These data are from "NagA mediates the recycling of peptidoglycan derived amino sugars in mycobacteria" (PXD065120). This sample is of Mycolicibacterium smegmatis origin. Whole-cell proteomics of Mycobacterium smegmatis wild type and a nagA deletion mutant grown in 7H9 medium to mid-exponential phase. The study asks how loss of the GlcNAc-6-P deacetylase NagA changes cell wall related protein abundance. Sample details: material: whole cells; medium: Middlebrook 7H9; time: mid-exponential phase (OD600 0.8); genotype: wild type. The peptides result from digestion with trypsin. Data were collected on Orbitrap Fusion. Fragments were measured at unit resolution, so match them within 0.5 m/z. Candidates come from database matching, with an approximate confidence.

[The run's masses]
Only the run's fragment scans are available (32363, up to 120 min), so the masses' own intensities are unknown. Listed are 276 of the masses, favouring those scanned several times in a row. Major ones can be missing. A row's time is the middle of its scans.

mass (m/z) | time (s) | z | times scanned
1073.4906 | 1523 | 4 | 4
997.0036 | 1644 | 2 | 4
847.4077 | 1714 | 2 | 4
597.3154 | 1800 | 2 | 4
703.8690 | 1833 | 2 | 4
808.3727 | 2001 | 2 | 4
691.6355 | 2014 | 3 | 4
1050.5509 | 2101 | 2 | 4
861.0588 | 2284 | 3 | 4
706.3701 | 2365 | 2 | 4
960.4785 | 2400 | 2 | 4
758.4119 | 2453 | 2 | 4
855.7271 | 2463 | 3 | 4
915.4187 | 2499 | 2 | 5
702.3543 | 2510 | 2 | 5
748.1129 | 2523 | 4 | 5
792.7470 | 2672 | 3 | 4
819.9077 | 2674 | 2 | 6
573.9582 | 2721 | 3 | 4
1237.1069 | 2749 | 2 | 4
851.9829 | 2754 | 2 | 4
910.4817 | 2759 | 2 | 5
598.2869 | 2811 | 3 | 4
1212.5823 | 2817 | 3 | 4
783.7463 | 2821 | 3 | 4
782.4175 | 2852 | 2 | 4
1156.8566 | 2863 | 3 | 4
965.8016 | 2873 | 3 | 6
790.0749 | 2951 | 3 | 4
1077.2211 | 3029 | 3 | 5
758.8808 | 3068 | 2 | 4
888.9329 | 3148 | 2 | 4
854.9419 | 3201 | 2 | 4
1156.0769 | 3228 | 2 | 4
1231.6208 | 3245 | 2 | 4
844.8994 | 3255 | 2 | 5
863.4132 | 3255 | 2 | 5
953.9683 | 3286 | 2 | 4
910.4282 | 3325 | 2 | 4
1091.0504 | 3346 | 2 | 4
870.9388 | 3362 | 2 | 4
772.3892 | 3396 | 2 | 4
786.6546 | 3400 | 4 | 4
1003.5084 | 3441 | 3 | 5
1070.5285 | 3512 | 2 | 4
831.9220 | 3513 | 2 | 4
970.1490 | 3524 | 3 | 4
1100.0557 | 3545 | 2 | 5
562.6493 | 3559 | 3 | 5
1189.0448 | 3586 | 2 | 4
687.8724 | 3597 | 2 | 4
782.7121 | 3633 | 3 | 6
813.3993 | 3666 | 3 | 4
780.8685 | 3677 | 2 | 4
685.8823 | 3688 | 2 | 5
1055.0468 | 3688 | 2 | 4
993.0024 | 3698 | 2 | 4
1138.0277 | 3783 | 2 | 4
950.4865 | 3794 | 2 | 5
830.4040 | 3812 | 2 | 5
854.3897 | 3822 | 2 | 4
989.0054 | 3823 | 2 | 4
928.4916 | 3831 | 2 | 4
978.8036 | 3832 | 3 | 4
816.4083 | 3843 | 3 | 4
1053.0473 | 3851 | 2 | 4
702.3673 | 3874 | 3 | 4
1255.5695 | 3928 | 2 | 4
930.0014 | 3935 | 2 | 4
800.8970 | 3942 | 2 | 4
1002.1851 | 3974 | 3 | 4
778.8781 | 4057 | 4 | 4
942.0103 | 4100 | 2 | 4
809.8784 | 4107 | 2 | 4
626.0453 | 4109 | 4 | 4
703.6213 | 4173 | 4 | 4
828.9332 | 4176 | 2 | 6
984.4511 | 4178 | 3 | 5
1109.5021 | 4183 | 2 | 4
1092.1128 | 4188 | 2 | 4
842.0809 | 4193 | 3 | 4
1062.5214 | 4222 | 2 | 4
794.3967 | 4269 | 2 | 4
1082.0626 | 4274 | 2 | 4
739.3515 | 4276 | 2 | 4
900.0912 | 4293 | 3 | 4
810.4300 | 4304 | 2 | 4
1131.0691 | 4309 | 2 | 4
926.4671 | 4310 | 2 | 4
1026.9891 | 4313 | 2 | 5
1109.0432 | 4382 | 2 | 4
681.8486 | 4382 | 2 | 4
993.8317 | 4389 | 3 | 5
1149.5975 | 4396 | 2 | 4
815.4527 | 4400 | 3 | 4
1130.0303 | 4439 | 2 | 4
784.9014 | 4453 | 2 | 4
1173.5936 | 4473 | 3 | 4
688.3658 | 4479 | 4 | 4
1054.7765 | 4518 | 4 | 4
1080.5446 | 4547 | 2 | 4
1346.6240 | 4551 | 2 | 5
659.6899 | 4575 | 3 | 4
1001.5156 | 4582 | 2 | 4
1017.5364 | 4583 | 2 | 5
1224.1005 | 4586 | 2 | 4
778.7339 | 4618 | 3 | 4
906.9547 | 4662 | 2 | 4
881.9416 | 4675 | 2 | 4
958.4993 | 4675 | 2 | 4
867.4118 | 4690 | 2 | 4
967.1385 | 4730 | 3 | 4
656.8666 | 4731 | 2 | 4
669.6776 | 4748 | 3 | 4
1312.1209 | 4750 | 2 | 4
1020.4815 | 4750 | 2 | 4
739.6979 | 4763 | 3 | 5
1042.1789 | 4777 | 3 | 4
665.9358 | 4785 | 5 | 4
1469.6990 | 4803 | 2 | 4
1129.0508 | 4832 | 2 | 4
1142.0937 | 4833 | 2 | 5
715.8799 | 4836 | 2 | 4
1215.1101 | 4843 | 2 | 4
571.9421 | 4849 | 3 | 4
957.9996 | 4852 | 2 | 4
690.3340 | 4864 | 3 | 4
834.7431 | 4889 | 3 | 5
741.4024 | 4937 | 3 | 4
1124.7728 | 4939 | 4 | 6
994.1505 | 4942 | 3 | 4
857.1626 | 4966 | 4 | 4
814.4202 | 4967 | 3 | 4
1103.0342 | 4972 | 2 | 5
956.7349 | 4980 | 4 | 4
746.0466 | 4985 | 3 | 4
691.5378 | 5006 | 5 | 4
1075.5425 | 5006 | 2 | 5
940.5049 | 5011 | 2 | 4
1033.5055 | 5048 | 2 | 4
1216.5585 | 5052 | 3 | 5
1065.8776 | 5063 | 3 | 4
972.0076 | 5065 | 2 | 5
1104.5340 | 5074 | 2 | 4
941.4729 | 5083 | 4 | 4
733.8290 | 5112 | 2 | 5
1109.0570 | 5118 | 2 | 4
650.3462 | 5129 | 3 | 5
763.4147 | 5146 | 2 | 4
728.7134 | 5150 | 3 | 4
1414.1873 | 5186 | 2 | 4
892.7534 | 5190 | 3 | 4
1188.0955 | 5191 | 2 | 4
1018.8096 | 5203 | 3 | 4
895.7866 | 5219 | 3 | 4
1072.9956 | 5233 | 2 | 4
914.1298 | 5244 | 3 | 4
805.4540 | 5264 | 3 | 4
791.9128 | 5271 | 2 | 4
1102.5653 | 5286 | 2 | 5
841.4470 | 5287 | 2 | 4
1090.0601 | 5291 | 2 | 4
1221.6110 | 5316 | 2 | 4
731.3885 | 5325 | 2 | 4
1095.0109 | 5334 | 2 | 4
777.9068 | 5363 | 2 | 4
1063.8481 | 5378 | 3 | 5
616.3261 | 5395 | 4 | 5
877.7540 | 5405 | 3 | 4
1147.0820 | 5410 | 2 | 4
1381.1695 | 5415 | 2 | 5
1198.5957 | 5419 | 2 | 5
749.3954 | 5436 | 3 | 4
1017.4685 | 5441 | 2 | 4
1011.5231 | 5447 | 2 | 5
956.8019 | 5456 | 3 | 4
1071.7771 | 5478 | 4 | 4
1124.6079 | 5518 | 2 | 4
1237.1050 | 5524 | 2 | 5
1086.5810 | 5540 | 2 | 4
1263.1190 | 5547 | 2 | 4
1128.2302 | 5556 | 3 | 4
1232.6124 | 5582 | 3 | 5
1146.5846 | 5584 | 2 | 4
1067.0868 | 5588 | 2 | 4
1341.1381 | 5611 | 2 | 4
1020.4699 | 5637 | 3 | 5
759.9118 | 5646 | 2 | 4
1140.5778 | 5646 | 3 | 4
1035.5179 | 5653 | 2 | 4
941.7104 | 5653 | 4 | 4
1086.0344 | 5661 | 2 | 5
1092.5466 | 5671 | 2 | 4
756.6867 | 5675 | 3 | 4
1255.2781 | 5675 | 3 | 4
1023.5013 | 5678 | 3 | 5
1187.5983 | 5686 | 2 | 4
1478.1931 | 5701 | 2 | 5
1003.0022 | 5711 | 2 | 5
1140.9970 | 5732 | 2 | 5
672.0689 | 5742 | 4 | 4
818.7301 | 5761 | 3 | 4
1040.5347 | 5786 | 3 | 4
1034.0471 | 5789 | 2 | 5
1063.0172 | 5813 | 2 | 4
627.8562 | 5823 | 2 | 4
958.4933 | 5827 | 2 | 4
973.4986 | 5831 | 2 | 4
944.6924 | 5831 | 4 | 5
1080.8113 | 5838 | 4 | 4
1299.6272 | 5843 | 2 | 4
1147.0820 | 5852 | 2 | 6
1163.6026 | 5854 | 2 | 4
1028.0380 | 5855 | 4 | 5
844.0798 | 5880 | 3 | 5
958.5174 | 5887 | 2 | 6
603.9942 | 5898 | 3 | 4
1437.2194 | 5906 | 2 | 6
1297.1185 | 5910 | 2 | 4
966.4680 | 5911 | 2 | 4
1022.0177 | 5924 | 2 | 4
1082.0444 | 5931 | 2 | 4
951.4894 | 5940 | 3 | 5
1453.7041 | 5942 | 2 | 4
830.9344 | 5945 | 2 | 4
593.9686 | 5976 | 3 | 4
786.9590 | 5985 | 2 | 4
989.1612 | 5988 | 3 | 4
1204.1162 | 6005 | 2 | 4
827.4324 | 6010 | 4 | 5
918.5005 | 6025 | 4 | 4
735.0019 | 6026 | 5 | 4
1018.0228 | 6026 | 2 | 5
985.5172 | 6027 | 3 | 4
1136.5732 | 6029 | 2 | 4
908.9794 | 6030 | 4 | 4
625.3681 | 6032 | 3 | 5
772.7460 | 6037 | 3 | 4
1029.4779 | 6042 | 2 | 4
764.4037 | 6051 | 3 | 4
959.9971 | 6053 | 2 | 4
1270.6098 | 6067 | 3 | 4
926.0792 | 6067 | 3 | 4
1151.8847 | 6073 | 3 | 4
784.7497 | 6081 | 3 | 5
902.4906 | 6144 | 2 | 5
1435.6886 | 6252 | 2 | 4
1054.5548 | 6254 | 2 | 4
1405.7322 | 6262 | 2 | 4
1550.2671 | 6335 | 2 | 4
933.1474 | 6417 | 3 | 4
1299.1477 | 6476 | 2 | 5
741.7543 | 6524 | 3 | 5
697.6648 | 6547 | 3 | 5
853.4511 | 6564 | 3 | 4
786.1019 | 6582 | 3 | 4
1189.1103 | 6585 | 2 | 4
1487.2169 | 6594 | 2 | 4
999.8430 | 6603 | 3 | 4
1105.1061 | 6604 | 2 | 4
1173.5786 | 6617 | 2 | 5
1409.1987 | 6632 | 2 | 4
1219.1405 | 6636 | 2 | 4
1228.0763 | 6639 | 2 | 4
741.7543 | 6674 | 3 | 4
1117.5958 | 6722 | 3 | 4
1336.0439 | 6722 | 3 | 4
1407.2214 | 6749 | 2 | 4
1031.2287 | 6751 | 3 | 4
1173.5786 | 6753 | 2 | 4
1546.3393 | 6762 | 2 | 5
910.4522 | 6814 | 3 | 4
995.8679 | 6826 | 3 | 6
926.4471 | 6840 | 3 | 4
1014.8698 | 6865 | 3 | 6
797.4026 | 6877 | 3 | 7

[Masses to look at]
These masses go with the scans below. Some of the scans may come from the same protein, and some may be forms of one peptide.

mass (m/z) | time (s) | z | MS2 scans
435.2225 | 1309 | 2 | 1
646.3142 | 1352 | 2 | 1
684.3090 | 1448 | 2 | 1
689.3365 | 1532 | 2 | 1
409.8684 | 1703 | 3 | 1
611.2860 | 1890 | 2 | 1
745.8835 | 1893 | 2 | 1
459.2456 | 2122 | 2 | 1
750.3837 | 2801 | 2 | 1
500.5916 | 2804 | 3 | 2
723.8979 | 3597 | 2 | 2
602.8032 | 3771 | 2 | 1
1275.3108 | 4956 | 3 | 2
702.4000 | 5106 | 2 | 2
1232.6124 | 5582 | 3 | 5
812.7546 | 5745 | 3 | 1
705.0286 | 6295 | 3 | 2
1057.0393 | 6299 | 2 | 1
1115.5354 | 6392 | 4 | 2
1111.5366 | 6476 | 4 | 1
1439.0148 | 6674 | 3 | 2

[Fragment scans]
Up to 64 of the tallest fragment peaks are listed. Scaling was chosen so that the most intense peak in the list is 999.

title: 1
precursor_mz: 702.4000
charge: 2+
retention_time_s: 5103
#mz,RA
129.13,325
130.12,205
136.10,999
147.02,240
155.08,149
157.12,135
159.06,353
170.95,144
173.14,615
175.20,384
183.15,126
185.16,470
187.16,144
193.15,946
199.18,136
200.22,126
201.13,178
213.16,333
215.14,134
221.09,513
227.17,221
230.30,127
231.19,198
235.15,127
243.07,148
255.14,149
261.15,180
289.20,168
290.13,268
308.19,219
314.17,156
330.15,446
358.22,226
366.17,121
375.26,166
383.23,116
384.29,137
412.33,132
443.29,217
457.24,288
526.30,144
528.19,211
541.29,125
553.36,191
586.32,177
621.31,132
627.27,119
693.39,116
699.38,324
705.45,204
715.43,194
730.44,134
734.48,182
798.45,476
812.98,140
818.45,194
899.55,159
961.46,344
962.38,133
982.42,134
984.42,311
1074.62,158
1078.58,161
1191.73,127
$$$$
Ranking:
1. LLMEVLGTSATLR (confidence 90%)
Matched peaks:
157.12	y1-H2O
175.20	y1
199.18	a2
227.17	b2
330.15	a3
358.22	b3
443.29	y4-NH3
586.32	b5
693.39	p-H2O++
699.38	b6
705.45	y7
818.45	y8
899.55	y9-H2O

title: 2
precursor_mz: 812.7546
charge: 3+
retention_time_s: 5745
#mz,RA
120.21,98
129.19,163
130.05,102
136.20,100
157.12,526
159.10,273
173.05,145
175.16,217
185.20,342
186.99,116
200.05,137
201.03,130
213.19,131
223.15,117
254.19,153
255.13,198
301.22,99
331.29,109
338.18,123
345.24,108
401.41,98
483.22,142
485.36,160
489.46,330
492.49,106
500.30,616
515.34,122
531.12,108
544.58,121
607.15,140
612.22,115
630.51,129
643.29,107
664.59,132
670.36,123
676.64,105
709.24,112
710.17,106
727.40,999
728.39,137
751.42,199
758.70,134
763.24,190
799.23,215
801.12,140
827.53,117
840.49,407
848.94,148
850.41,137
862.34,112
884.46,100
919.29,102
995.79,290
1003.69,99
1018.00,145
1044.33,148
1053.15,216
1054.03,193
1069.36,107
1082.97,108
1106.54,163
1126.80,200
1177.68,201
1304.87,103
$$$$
Ranking:
1. ALFDGGWDKVGLAEHLGGIPMPR (confidence 99%)
Matched peaks:
120.21	Imm-F
157.12	a2 or y1-H2O
159.10	Imm-W
175.16	y1
185.20	b2
254.19	y2-H2O
255.13	y2-NH3
483.22	y14+++ or y4-NH3
489.46	y9++
500.30	y4
630.51	b12++
670.36	y6
727.40	y7
728.39	y7 13C
799.23	b15++
840.49	y8
862.34	b8
995.79	y19++
1053.15	y20++
1082.97	b21++
1106.54	y10
1126.80	y21++
1177.68	y11

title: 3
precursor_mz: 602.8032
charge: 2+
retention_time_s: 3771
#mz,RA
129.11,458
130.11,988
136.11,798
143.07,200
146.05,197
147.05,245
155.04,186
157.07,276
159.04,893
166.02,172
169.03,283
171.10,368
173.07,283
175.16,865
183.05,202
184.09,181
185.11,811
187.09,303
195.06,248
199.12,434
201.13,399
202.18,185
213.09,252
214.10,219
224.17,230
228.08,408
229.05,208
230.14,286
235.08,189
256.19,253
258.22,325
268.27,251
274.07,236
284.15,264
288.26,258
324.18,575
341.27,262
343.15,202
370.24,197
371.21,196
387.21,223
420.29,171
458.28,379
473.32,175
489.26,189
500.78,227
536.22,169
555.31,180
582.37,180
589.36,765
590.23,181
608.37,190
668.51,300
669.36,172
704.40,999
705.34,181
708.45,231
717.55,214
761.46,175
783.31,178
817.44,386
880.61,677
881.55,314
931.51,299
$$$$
Ranking:
1. DGTNLDMAVIR (confidence 99%)
Matched peaks:
155.04	b2-H2O
157.07	y1-H2O
173.07	b2
175.16	y1
256.19	b3-H2O
274.07	b3
288.26	y2
370.24	y3-NH3 or b4-H2O
387.21	y3
458.28	y4
589.36	y5
590.23	y5 13C
704.40	y6
705.34	y6 13C
817.44	y7
931.51	y8

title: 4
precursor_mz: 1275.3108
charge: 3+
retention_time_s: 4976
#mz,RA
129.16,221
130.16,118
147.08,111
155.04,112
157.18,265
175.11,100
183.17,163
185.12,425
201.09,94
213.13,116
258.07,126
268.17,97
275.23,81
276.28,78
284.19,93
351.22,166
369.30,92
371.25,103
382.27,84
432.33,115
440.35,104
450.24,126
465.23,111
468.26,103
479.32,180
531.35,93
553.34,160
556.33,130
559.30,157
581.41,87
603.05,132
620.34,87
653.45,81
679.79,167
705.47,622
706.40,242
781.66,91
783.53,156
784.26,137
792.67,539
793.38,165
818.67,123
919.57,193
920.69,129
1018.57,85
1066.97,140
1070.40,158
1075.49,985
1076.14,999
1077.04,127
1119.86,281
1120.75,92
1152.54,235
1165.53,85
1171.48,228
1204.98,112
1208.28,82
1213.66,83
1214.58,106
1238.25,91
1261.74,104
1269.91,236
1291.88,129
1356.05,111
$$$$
Ranking:
1. LAEGPIAESFVEGDRNPPVFDPETHTVTLPEGFKK (confidence 99%)
Matched peaks:
129.16	y1-H2O
147.08	y1
157.18	a2
185.12	b2
275.23	y2
371.25	b4
450.24	b5-H2O
468.26	b5
479.32	y4
553.34	a6
581.41	b6
705.47	y6
706.40	y6 13C
792.67	y14++
919.57	y8
920.69	y8 13C
1018.57	y9
1070.40	y19++
1076.14	y29-H2O+++
1119.86	y30+++ or y10
1356.05	y24++

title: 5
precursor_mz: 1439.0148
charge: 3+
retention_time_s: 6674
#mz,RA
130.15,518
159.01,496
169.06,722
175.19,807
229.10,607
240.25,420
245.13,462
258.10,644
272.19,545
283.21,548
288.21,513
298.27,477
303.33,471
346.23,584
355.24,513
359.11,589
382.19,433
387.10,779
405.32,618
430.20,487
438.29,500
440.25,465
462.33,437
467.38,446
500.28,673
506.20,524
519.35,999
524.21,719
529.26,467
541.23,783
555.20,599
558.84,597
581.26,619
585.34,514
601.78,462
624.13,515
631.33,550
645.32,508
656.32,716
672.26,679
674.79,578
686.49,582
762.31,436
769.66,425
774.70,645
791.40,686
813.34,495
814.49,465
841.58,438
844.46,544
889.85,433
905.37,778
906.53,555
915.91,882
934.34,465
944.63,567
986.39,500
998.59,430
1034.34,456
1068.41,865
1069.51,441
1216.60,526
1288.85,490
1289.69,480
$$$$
Ranking:
1. ALQWALIEHILGANPAAYMYAMGPGMSEIFYNNGTDEQK (confidence 60%)
Matched peaks:
159.01	Imm-W
519.35	y4
791.40	y7
905.37	y8
906.53	y8 13C
1068.41	y9
1069.51	y9 13C
1288.85	b11
1289.69	b11 13C

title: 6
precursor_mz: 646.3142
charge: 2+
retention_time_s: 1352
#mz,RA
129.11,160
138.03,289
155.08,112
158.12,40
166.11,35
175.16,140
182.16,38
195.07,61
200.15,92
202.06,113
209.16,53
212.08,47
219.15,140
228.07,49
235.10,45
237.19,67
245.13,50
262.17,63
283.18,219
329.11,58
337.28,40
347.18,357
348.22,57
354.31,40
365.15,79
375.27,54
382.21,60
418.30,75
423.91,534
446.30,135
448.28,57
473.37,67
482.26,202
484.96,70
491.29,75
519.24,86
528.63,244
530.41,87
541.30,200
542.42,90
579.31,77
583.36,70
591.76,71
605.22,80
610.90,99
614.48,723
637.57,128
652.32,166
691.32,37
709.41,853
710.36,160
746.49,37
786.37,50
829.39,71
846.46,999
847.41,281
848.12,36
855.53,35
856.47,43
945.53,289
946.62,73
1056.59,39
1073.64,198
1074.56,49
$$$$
Ranking:
1. AM[Oxidation]QVHGGIGYSR (confidence 99%)
Matched peaks:
158.12	y1-NH3
175.16	y1
202.06	b2-NH3
219.15	b2
245.13	y2-NH3
262.17	y2
329.11	b3-H2O
347.18	b3
418.30	a4
423.91	y8++
446.30	b4
473.37	y9++
482.26	y4
583.36	b5
610.90	y11++
637.57	p-H2O++
652.32	y6
691.32	y7-H2O
709.41	y7
710.36	y7 13C
829.39	y8-NH3
846.46	y8
847.41	y8 13C
945.53	y9
946.62	y9 13C
1056.59	y10-NH3
1073.64	y10
1074.56	y10 13C

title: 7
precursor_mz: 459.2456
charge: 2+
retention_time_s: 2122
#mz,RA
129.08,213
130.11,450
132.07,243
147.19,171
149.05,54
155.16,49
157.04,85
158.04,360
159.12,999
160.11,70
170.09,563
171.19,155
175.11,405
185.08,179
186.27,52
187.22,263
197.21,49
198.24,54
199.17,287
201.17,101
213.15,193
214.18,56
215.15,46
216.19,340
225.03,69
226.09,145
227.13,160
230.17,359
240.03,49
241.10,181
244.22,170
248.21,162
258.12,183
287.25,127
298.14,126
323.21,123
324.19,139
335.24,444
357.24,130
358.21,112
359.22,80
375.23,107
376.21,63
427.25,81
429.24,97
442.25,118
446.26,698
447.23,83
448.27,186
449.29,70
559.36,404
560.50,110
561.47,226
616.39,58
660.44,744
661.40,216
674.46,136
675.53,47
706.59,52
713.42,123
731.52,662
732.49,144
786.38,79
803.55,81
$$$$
Ranking:
1. WATIAAER (confidence 99%)
Matched peaks:
157.04	y1-H2O
175.11	y1
230.17	a2
240.03	b2-H2O
258.12	b2
357.24	y3-H2O or y7-H2O++
359.22	b3
375.23	y3
429.24	y4-NH3
446.26	y4
447.23	y4 13C
559.36	y5
560.50	y5 13C
660.44	y6
661.40	y6 13C
713.42	y7-H2O
731.52	y7
732.49	y7 13C

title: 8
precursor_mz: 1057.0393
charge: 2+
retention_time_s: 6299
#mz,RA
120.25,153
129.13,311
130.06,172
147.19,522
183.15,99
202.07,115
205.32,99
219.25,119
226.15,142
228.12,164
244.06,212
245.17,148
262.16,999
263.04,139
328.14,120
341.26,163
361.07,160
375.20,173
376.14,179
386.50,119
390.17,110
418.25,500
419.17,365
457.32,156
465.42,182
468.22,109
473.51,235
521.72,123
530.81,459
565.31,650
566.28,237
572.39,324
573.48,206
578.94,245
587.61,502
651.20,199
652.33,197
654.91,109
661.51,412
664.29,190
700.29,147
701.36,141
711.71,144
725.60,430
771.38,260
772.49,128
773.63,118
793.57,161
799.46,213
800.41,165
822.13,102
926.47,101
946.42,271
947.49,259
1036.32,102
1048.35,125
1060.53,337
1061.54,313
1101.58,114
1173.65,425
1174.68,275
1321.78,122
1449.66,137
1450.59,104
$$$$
Ranking:
1. SNVRDQVFNLFEVFGVDK (confidence 99%)
Matched peaks:
120.25	Imm-F
129.13	y1-H2O
147.19	y1
202.07	b2
244.06	y2-H2O
262.16	y2
418.25	y4
457.32	b4
530.81	b9++
565.31	y5
566.28	y5 13C
572.39	b5
587.61	b10++
664.29	y6
700.29	b6
725.60	b12++
771.38	y13++ or a7
793.57	y7
799.46	b7
926.47	b16++
946.42	b8
1048.35	p-H2O++
1060.53	b9
1173.65	b10
1174.68	b10 13C
1449.66	b12
1450.59	b12 13C

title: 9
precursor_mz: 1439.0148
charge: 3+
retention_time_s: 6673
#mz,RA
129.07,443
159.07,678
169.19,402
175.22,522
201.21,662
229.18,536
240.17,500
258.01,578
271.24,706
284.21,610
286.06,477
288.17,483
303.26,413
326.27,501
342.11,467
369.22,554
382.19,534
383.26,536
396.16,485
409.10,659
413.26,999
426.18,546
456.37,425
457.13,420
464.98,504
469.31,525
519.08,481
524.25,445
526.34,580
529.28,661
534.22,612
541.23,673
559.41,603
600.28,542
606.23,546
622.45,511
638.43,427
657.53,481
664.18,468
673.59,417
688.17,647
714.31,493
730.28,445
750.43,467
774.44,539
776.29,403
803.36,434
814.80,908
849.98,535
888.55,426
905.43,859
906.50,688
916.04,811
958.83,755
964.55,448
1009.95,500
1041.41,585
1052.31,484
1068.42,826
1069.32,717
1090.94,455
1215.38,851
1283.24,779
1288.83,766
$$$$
Ranking:
1. ALQWALIEHILGANPAAYMYAMGPGMSEIFYNNGTDEQK (confidence 60%)
Matched peaks:
129.07	y1-H2O
159.07	Imm-W
519.08	y4
673.59	b12++
849.98	b16++
905.43	y8
1068.42	y9
1215.38	y10 or b22++
1288.83	b11

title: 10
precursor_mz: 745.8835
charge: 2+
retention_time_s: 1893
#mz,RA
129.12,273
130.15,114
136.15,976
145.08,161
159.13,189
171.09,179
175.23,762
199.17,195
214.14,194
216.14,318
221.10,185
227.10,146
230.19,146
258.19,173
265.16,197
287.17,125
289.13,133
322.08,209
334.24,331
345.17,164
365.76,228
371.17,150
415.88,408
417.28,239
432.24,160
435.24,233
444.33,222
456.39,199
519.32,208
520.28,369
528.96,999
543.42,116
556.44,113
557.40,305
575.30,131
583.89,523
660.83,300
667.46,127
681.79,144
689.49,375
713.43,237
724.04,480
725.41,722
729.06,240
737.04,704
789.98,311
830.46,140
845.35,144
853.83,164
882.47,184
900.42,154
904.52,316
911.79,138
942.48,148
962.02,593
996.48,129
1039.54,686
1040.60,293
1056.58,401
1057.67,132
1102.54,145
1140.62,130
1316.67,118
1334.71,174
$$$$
Ranking:
1. IGYTPEQEELRR (confidence 99%)
Matched peaks:
136.15	Imm-Y
171.09	b2
175.23	y1
334.24	b3
415.88	y6++
417.28	b4-H2O
435.24	b4
444.33	y3
528.96	y8++
556.44	y4-NH3
660.83	y10++
689.49	y11++
737.04	p-H2O++
830.46	y6
900.42	b8-H2O
942.48	y7-NH3
1039.54	y8-NH3
1040.60	y8-NH3 13C
1056.58	y8
1057.67	y8 13C
1140.62	y9-NH3
1316.67	b11

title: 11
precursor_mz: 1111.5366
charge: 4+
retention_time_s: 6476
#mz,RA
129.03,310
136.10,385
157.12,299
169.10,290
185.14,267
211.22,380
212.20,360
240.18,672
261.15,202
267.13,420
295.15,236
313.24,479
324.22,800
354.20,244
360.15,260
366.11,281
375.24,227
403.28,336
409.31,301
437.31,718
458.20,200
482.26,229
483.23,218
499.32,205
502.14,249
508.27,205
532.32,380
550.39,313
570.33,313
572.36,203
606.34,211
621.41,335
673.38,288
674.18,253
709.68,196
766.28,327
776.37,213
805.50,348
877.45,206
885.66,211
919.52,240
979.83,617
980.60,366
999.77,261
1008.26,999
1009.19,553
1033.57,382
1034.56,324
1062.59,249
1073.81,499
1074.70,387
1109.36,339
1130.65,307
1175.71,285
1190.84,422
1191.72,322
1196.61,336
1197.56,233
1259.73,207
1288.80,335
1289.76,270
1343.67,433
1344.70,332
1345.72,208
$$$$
Ranking:
1. ALQWALIEHILGANPAAYMYAMGPGMSEIFYNNGTDEQKK (confidence 99%)
Matched peaks:
136.10	Imm-Y
157.12	a2 or b3++
185.14	b2
295.15	b3-H2O
313.24	b3
324.22	y5++
403.28	y3
482.26	b4-NH3
499.32	b4
532.32	y4
570.33	b5
673.38	b12++
805.50	y7
885.66	b17++
919.52	y8
1033.57	y9
1062.59	b9
1109.36	y20++
1175.71	b10
1190.84	y21++
1196.61	y10
1197.56	y10 13C
1288.80	b11
1289.76	b11 13C
1343.67	y11
1344.70	y11 13C

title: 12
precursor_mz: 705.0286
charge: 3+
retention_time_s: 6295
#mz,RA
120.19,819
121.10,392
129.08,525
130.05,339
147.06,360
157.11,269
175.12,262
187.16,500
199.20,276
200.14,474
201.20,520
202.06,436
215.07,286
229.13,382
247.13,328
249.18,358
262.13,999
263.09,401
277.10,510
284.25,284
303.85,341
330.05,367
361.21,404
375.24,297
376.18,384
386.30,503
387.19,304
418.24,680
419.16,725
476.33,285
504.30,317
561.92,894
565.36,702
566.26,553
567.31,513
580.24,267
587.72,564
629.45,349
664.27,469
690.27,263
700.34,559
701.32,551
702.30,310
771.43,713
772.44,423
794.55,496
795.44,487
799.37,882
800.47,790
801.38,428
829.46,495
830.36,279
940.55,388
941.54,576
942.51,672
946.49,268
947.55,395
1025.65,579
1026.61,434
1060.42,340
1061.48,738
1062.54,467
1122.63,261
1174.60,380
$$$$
The same neutral mass as scan 8, in a different charge state and at about the same time. Shared peaks include that scan's b6, b7, b8, y1, y2, y4, y5 and y6.
Ranking:
1. SNVRDQVFNLFEVFGVDK (confidence 99%)
Matched peaks:
120.19	Imm-F
129.08	y1-H2O
147.06	y1
229.13	b4++
262.13	y2
284.25	b3-NH3
361.21	y3
418.24	y4
565.36	y5
664.27	y6
700.34	b6
771.43	y13++
799.37	b7
940.55	y8
946.49	b8

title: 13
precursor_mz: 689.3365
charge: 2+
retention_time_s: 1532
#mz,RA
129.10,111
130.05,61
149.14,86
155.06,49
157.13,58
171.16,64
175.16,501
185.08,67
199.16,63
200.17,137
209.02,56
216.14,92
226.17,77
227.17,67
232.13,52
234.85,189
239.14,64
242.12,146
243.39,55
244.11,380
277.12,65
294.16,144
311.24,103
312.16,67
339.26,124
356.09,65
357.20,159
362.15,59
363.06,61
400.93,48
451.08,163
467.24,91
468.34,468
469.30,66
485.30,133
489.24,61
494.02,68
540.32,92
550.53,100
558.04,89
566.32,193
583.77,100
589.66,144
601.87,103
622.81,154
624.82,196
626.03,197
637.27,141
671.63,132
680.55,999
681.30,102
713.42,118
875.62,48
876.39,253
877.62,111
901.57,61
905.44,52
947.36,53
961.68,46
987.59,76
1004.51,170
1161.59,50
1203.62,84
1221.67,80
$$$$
Ranking:
1. ENIQYFDHRR (confidence 99%)
Matched peaks:
157.13	y1-H2O
175.16	y1
216.14	a2
226.17	b2-H2O
244.11	b2
339.26	b3-H2O
357.20	b3
467.24	b4-H2O
468.34	y3
469.30	y3 13C
485.30	b4
566.32	y4-NH3
624.82	y9++
680.55	p-H2O++
713.42	y5-NH3
876.39	y6-NH3
1004.51	y7-NH3
1203.62	b9

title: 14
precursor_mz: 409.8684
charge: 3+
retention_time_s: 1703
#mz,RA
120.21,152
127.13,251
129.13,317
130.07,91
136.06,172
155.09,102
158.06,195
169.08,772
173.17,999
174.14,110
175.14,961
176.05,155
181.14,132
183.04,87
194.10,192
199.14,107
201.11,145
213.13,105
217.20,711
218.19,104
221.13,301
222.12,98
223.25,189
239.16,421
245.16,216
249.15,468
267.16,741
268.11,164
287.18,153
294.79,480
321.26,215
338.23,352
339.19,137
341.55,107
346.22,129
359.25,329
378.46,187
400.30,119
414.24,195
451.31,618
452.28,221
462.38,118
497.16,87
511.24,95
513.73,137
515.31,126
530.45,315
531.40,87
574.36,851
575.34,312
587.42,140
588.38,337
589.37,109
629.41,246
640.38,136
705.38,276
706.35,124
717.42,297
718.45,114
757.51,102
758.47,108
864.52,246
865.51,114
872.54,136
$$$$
Ranking:
1. HEPFEHIYR (confidence 99%)
Matched peaks:
120.21	Imm-F
136.06	Imm-Y
175.14	y1
239.16	a2
249.15	b2-H2O
267.16	b2
294.79	y4++
338.23	y2
346.22	b3-H2O
359.25	y5++
451.31	y3
452.28	y3 13C
511.24	b4
588.38	y4
589.37	y4 13C
640.38	b5
717.42	y5
718.45	y5 13C
864.52	y6
865.51	y6 13C

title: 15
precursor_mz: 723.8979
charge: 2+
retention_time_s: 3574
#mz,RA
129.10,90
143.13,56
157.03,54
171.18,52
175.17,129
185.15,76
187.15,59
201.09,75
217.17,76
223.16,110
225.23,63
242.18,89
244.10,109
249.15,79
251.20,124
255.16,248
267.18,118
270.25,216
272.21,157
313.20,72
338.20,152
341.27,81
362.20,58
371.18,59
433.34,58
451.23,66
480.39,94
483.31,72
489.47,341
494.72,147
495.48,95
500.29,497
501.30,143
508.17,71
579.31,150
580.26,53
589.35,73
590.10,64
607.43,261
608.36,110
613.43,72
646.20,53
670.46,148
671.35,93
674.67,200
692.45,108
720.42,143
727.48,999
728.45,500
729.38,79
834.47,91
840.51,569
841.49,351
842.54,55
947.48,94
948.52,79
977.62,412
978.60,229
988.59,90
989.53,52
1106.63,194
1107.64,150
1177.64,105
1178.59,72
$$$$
Relative to scan 2, the neutral mass is about 989.46 Da lighter. Shared peaks include scan 2's y1, y4, y6, y7, y8, y9++, y10 and y11.
Ranking:
1. VGLAEHLGGIPMPR (confidence 99%)
Matched peaks:
129.10	a2
175.17	y1
242.18	a3
255.16	y2-NH3
270.25	b3
272.21	y2
313.20	a4
341.27	b4
483.31	y4-NH3
489.47	y9++
500.29	y4
501.30	y4 13C
579.31	a6
607.43	b6
608.36	b6 13C
613.43	y5
670.46	y6
674.67	y13++
692.45	a7
720.42	b7
727.48	y7
728.45	y7 13C
834.47	b9
840.51	y8
841.49	y8 13C
947.48	b10
977.62	y9
978.60	y9 13C
1106.63	y10
1107.64	y10 13C
1177.64	y11
1178.59	y11 13C

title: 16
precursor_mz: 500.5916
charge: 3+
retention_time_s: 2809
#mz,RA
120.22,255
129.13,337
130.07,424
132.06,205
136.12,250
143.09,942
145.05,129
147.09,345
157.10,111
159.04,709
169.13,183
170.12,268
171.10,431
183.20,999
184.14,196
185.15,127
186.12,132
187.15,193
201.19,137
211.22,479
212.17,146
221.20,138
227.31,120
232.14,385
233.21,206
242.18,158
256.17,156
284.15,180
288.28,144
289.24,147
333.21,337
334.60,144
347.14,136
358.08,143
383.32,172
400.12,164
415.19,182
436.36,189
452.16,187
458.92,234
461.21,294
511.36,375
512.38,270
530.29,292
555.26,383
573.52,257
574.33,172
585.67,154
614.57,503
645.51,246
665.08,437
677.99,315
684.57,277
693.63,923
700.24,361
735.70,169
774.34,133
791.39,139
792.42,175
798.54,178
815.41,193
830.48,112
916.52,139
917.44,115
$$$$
Ranking:
1. GLEVGQTFLHENR (confidence 99%)
Matched peaks:
120.22	Imm-F
143.09	a2
157.10	y1-H2O
171.10	b2
289.24	y2
458.92	y7++
555.26	y4
665.08	y11++
815.41	y6
916.52	y7

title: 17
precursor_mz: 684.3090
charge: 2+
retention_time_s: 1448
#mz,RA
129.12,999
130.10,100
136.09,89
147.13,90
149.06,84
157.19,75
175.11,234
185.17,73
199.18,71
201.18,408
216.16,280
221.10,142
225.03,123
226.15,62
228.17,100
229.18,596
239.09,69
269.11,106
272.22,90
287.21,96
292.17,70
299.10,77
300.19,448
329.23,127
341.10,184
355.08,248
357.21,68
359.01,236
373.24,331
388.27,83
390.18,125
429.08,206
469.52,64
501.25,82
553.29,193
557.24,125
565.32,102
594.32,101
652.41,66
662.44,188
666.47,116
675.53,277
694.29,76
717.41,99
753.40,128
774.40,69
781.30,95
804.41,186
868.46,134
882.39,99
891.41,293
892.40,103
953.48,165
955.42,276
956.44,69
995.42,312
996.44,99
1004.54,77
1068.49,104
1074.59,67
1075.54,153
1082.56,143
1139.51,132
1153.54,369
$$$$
Ranking:
1. VEALSSSEGEM[Oxidation]GR (confidence 99%)
Matched peaks:
157.19	y1-H2O
175.11	y1
201.18	a2
229.18	b2
272.22	a3
300.19	b3
565.32	y5
675.53	p-H2O++
694.29	y6
781.30	y7
868.46	y8
955.42	y9
956.44	y9 13C
1068.49	y10
1139.51	y11

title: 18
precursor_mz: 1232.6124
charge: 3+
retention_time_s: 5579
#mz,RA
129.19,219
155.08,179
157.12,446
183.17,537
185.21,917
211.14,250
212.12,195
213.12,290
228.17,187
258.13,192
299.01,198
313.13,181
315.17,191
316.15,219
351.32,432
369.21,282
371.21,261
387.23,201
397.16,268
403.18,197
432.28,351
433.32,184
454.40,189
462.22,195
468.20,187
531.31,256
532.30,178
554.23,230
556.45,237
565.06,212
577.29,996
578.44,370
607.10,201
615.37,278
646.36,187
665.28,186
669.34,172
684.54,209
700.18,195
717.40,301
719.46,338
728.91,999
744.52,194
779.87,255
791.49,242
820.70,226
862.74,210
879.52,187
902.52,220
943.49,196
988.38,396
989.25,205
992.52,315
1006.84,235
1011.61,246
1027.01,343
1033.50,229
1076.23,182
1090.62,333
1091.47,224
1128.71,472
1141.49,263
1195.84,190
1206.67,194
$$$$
Relative to scan 4, the neutral mass is about 128.10 Da lighter. Shared peaks include that scan's b2, b4 and b5. Moved by the same mass: scan 4's y4 to 351.32 (y3 here), y6 to 577.29 (y5 here), y8 to 791.49 (y7 here).
Ranking:
1. LAEGPIAESFVEGDRNPPVFDPETHTVTLPEGFK (confidence 90%)
Matched peaks:
129.19	y1-H2O
157.12	a2
185.21	b2
351.32	y3
371.21	b4
462.22	y4-H2O
468.20	b5
565.06	y10++
577.29	y5
578.44	y5 13C
615.37	y11++
791.49	y7
1128.71	y10
1141.49	y20++

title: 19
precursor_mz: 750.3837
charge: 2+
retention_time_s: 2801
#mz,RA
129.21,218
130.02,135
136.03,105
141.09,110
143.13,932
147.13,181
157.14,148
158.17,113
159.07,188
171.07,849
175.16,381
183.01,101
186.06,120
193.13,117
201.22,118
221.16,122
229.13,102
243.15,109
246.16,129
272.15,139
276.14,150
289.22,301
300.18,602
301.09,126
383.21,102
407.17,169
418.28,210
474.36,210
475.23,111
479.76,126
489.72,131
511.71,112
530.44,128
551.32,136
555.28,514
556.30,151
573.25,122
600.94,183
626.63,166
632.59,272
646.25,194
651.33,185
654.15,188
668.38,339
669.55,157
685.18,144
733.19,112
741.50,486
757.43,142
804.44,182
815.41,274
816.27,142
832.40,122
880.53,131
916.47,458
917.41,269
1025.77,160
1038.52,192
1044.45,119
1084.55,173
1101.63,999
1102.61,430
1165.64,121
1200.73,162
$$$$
The same neutral mass as scan 16, at another charge and at about the same time. The peaks in common include scan 16's b2, y2, y4, y6 and y7.
Ranking:
1. GLEVGQTFLHENR (confidence 99%)
Matched peaks:
143.13	a2
157.14	y1-H2O
171.07	b2
175.16	y1
272.15	a3 or y2-NH3
289.22	y2
300.18	b3
418.28	y3
551.32	y9++
555.28	y4
556.30	y4 13C
600.94	y10++
651.33	y5-NH3
668.38	y5
669.55	y5 13C
741.50	p-H2O++
804.44	a8
815.41	y6
816.27	y6 13C
832.40	b8
916.47	y7
917.41	y7 13C
1044.45	y8
1084.55	y9-NH3
1101.63	y9
1102.61	y9 13C
1200.73	y10

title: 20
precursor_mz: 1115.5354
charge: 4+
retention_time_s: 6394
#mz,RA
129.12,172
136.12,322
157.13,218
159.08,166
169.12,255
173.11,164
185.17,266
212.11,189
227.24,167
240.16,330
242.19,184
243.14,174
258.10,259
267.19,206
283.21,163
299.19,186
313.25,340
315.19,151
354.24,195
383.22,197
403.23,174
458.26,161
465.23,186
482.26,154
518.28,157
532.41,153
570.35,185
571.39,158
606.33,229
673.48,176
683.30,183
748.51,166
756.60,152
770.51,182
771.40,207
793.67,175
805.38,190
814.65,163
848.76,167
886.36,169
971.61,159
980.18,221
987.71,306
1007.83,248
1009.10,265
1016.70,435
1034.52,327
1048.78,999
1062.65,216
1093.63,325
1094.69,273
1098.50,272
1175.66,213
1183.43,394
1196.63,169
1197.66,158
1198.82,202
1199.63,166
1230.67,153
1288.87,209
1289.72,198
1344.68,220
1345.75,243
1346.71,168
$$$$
Ranking:
1. ALQWALIEHILGANPAAYMYAM[Oxidation]GPGMSEIFYNNGTDEQKK (confidence 40%)
2. ALQWALIEHILGANPAAYM[Oxidation]YAMGPGMSEIFYNNGTDEQKK (confidence 25%)
3. ALQWALIEHILGANPAAYMYAMGPGM[Oxidation]SEIFYNNGTDEQKK (confidence 25%)
Matched peaks (top candidate):
129.12	y1-H2O
136.12	Imm-Y
157.13	a2 or b3++
159.08	Imm-W
185.17	b2
313.25	b3
403.23	y3 or y7++
482.26	b4-NH3
532.41	y4
570.35	b5
673.48	b12++
683.30	b6
748.51	y6
793.67	y13++ or y21-H2O+++
805.38	y7
814.65	b15++
1062.65	b9
1175.66	b10
1196.63	y10
1197.66	y10 13C
1198.82	y21++
1288.87	b11
1289.72	b11 13C
1345.75	y23++ or b12

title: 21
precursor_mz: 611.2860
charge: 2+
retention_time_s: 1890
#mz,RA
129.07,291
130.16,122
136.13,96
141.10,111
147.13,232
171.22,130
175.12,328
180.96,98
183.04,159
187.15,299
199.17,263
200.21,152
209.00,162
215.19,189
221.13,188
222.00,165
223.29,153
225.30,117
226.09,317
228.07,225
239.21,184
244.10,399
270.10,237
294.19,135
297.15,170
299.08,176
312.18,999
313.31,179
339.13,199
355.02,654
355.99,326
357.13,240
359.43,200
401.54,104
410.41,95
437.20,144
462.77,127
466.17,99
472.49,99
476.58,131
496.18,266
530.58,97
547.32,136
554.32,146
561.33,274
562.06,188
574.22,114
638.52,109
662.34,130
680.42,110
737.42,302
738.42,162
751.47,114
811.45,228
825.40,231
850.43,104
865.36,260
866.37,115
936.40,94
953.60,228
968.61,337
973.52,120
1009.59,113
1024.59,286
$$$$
Relative to scan 13, this peptide measures about 156.10 Da lighter. Shared peaks include scan 13's b2, b3 and y1. Moved by the same mass: scan 13's y3 to 312.18 (y2 here).
Ranking:
1. ENIQYFDHR (confidence 99%)
Matched peaks:
136.13	Imm-Y
175.12	y1
226.09	b2-H2O
244.10	b2
294.19	y2-H2O
312.18	y2
339.13	b3-H2O
357.13	b3
574.22	y4
737.42	y5
738.42	y5 13C
865.36	y6
866.37	y6 13C

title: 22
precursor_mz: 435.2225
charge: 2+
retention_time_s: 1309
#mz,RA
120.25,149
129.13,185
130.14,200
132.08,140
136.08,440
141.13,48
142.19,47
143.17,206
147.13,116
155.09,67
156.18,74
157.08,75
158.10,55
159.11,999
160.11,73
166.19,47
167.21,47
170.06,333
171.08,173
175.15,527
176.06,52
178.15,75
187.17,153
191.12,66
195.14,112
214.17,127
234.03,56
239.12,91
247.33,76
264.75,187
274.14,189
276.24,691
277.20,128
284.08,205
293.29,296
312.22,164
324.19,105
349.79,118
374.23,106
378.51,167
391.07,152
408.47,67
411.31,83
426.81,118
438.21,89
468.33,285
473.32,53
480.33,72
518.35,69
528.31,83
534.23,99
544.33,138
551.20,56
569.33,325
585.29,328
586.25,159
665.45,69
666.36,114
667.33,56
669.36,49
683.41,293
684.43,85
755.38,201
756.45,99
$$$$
Ranking:
1. WNTGVHR (confidence 99%)
Matched peaks:
157.08	y1-H2O
175.15	y1
276.24	y5-H2O++
284.08	b2-NH3
312.22	y2
374.23	a3
411.31	y3
468.33	y4
569.33	y5
665.45	y6-H2O
666.36	y6-NH3
683.41	y6
684.43	y6 13C

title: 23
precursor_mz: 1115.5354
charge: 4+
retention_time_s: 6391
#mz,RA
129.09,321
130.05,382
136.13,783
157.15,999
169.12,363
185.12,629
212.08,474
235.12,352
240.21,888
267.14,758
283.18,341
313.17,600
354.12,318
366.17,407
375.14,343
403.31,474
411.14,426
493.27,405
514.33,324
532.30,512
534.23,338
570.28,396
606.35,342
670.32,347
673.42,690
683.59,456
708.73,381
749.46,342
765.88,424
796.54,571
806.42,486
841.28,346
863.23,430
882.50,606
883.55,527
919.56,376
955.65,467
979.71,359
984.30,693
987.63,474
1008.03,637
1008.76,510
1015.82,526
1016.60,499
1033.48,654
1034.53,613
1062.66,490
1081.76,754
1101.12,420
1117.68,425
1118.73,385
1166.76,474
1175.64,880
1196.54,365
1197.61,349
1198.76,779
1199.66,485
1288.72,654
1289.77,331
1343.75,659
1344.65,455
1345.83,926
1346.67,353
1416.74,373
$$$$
Ranking:
1. ALQWALIEHILGANPAAYMYAMGPGM[Oxidation]SEIFYNNGTDEQKK (confidence 45%)
2. ALQWALIEHILGANPAAYMYAM[Oxidation]GPGMSEIFYNNGTDEQKK (confidence 40%)
3. ALQWALIEHILGANPAAYM[Oxidation]YAMGPGMSEIFYNNGTDEQKK (confidence 10%)
Matched peaks (top candidate):
129.09	y1-H2O
136.13	Imm-Y
157.15	a2
185.12	b2
313.17	b3
403.31	y3
532.30	y4
570.28	b5
673.42	b12++
765.88	b14++
796.54	b7
919.56	y8
1033.48	y9
1062.66	b9
1175.64	b10
1196.54	y10
1198.76	y21++
1288.72	b11
1289.77	b11 13C
1343.75	y11
1344.65	y11 13C
1345.83	b12 or y23++
1416.74	b13 or y25++

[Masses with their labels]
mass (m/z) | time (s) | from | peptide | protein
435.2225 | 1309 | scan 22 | WNTGVHR | Acyl-CoA dehydrogenase (I7G5M9)
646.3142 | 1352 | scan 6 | AM[Oxidation]QVHGGIGYSR | Acyl-CoA dehydrogenase (I7G5M9)
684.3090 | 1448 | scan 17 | VEALSSSEGEM[Oxidation]GR | Acyl-CoA dehydrogenase (A0R4P4)
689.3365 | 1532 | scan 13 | ENIQYFDHRR | Acyl-CoA dehydrogenase (I7G5M9)
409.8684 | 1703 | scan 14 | HEPFEHIYR | Acyl-CoA dehydrogenase (I7G5M9)
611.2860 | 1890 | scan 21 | ENIQYFDHR | Acyl-CoA dehydrogenase (I7G5M9)
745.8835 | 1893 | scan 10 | IGYTPEQEELRR | Acyl-CoA dehydrogenase (A0R4P4)
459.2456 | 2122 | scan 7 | WATIAAER | fadE5
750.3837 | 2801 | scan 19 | GLEVGQTFLHENR | Acyl-CoA dehydrogenase (I7G5M9)
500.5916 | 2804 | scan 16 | GLEVGQTFLHENR | Acyl-CoA dehydrogenase (I7G5M9)
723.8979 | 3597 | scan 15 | VGLAEHLGGIPMPR | fadE5
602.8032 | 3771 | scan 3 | DGTNLDMAVIR | Acyl-CoA dehydrogenase (I7G5M9)
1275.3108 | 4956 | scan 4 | LAEGPIAESFVEGDRNPPVFDPETHTVTLPEGFKK | fadE5
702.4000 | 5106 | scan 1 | LLMEVLGTSATLR | Acyl-CoA dehydrogenase (A0R4P4)
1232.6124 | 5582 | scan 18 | LAEGPIAESFVEGDRNPPVFDPETHTVTLPEGFK | fadE5
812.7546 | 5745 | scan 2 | ALFDGGWDKVGLAEHLGGIPMPR | fadE5
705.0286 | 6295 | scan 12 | SNVRDQVFNLFEVFGVDK | fadE5
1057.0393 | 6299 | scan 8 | SNVRDQVFNLFEVFGVDK | fadE5
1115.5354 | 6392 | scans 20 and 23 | ALQWALIEHILGANPAAYMYAMGPGM[Oxidation]SEIFYNNGTDEQKK (site uncertain) | fadE5
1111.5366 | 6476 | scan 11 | ALQWALIEHILGANPAAYMYAMGPGMSEIFYNNGTDEQKK | fadE5
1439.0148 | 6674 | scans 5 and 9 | ALQWALIEHILGANPAAYMYAMGPGMSEIFYNNGTDEQK (uncertain) | fadE5, if the peptide is right

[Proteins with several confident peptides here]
- Scans 1, 10 and 17: 3 peptides of Acyl-CoA dehydrogenase (MSMEG_5906, A0R4P4). These scans cover residues 3-14, 29-41 and 332-344 of its 392 residues.
- Scans 2, 4, 7, 8, 11, 12, 15, 18, 20 and 23: 7 peptides of Broad-specificity linear acyl-CoA dehydrogenase FadE5 (fadE5, Q3L887). These scans cover residues 6-23, 48-82 and 86-156 of its 611 residues. Scans 5 and 9 may belong here too.
- Scans 3, 6, 13, 14, 16, 19, 21 and 22: 7 peptides of Acyl-CoA dehydrogenase (MSMEI_2025, I7G5M9). These scans cover residues 30-39, 85-95, 183-189, 258-270 and 363-383 of its 414 residues.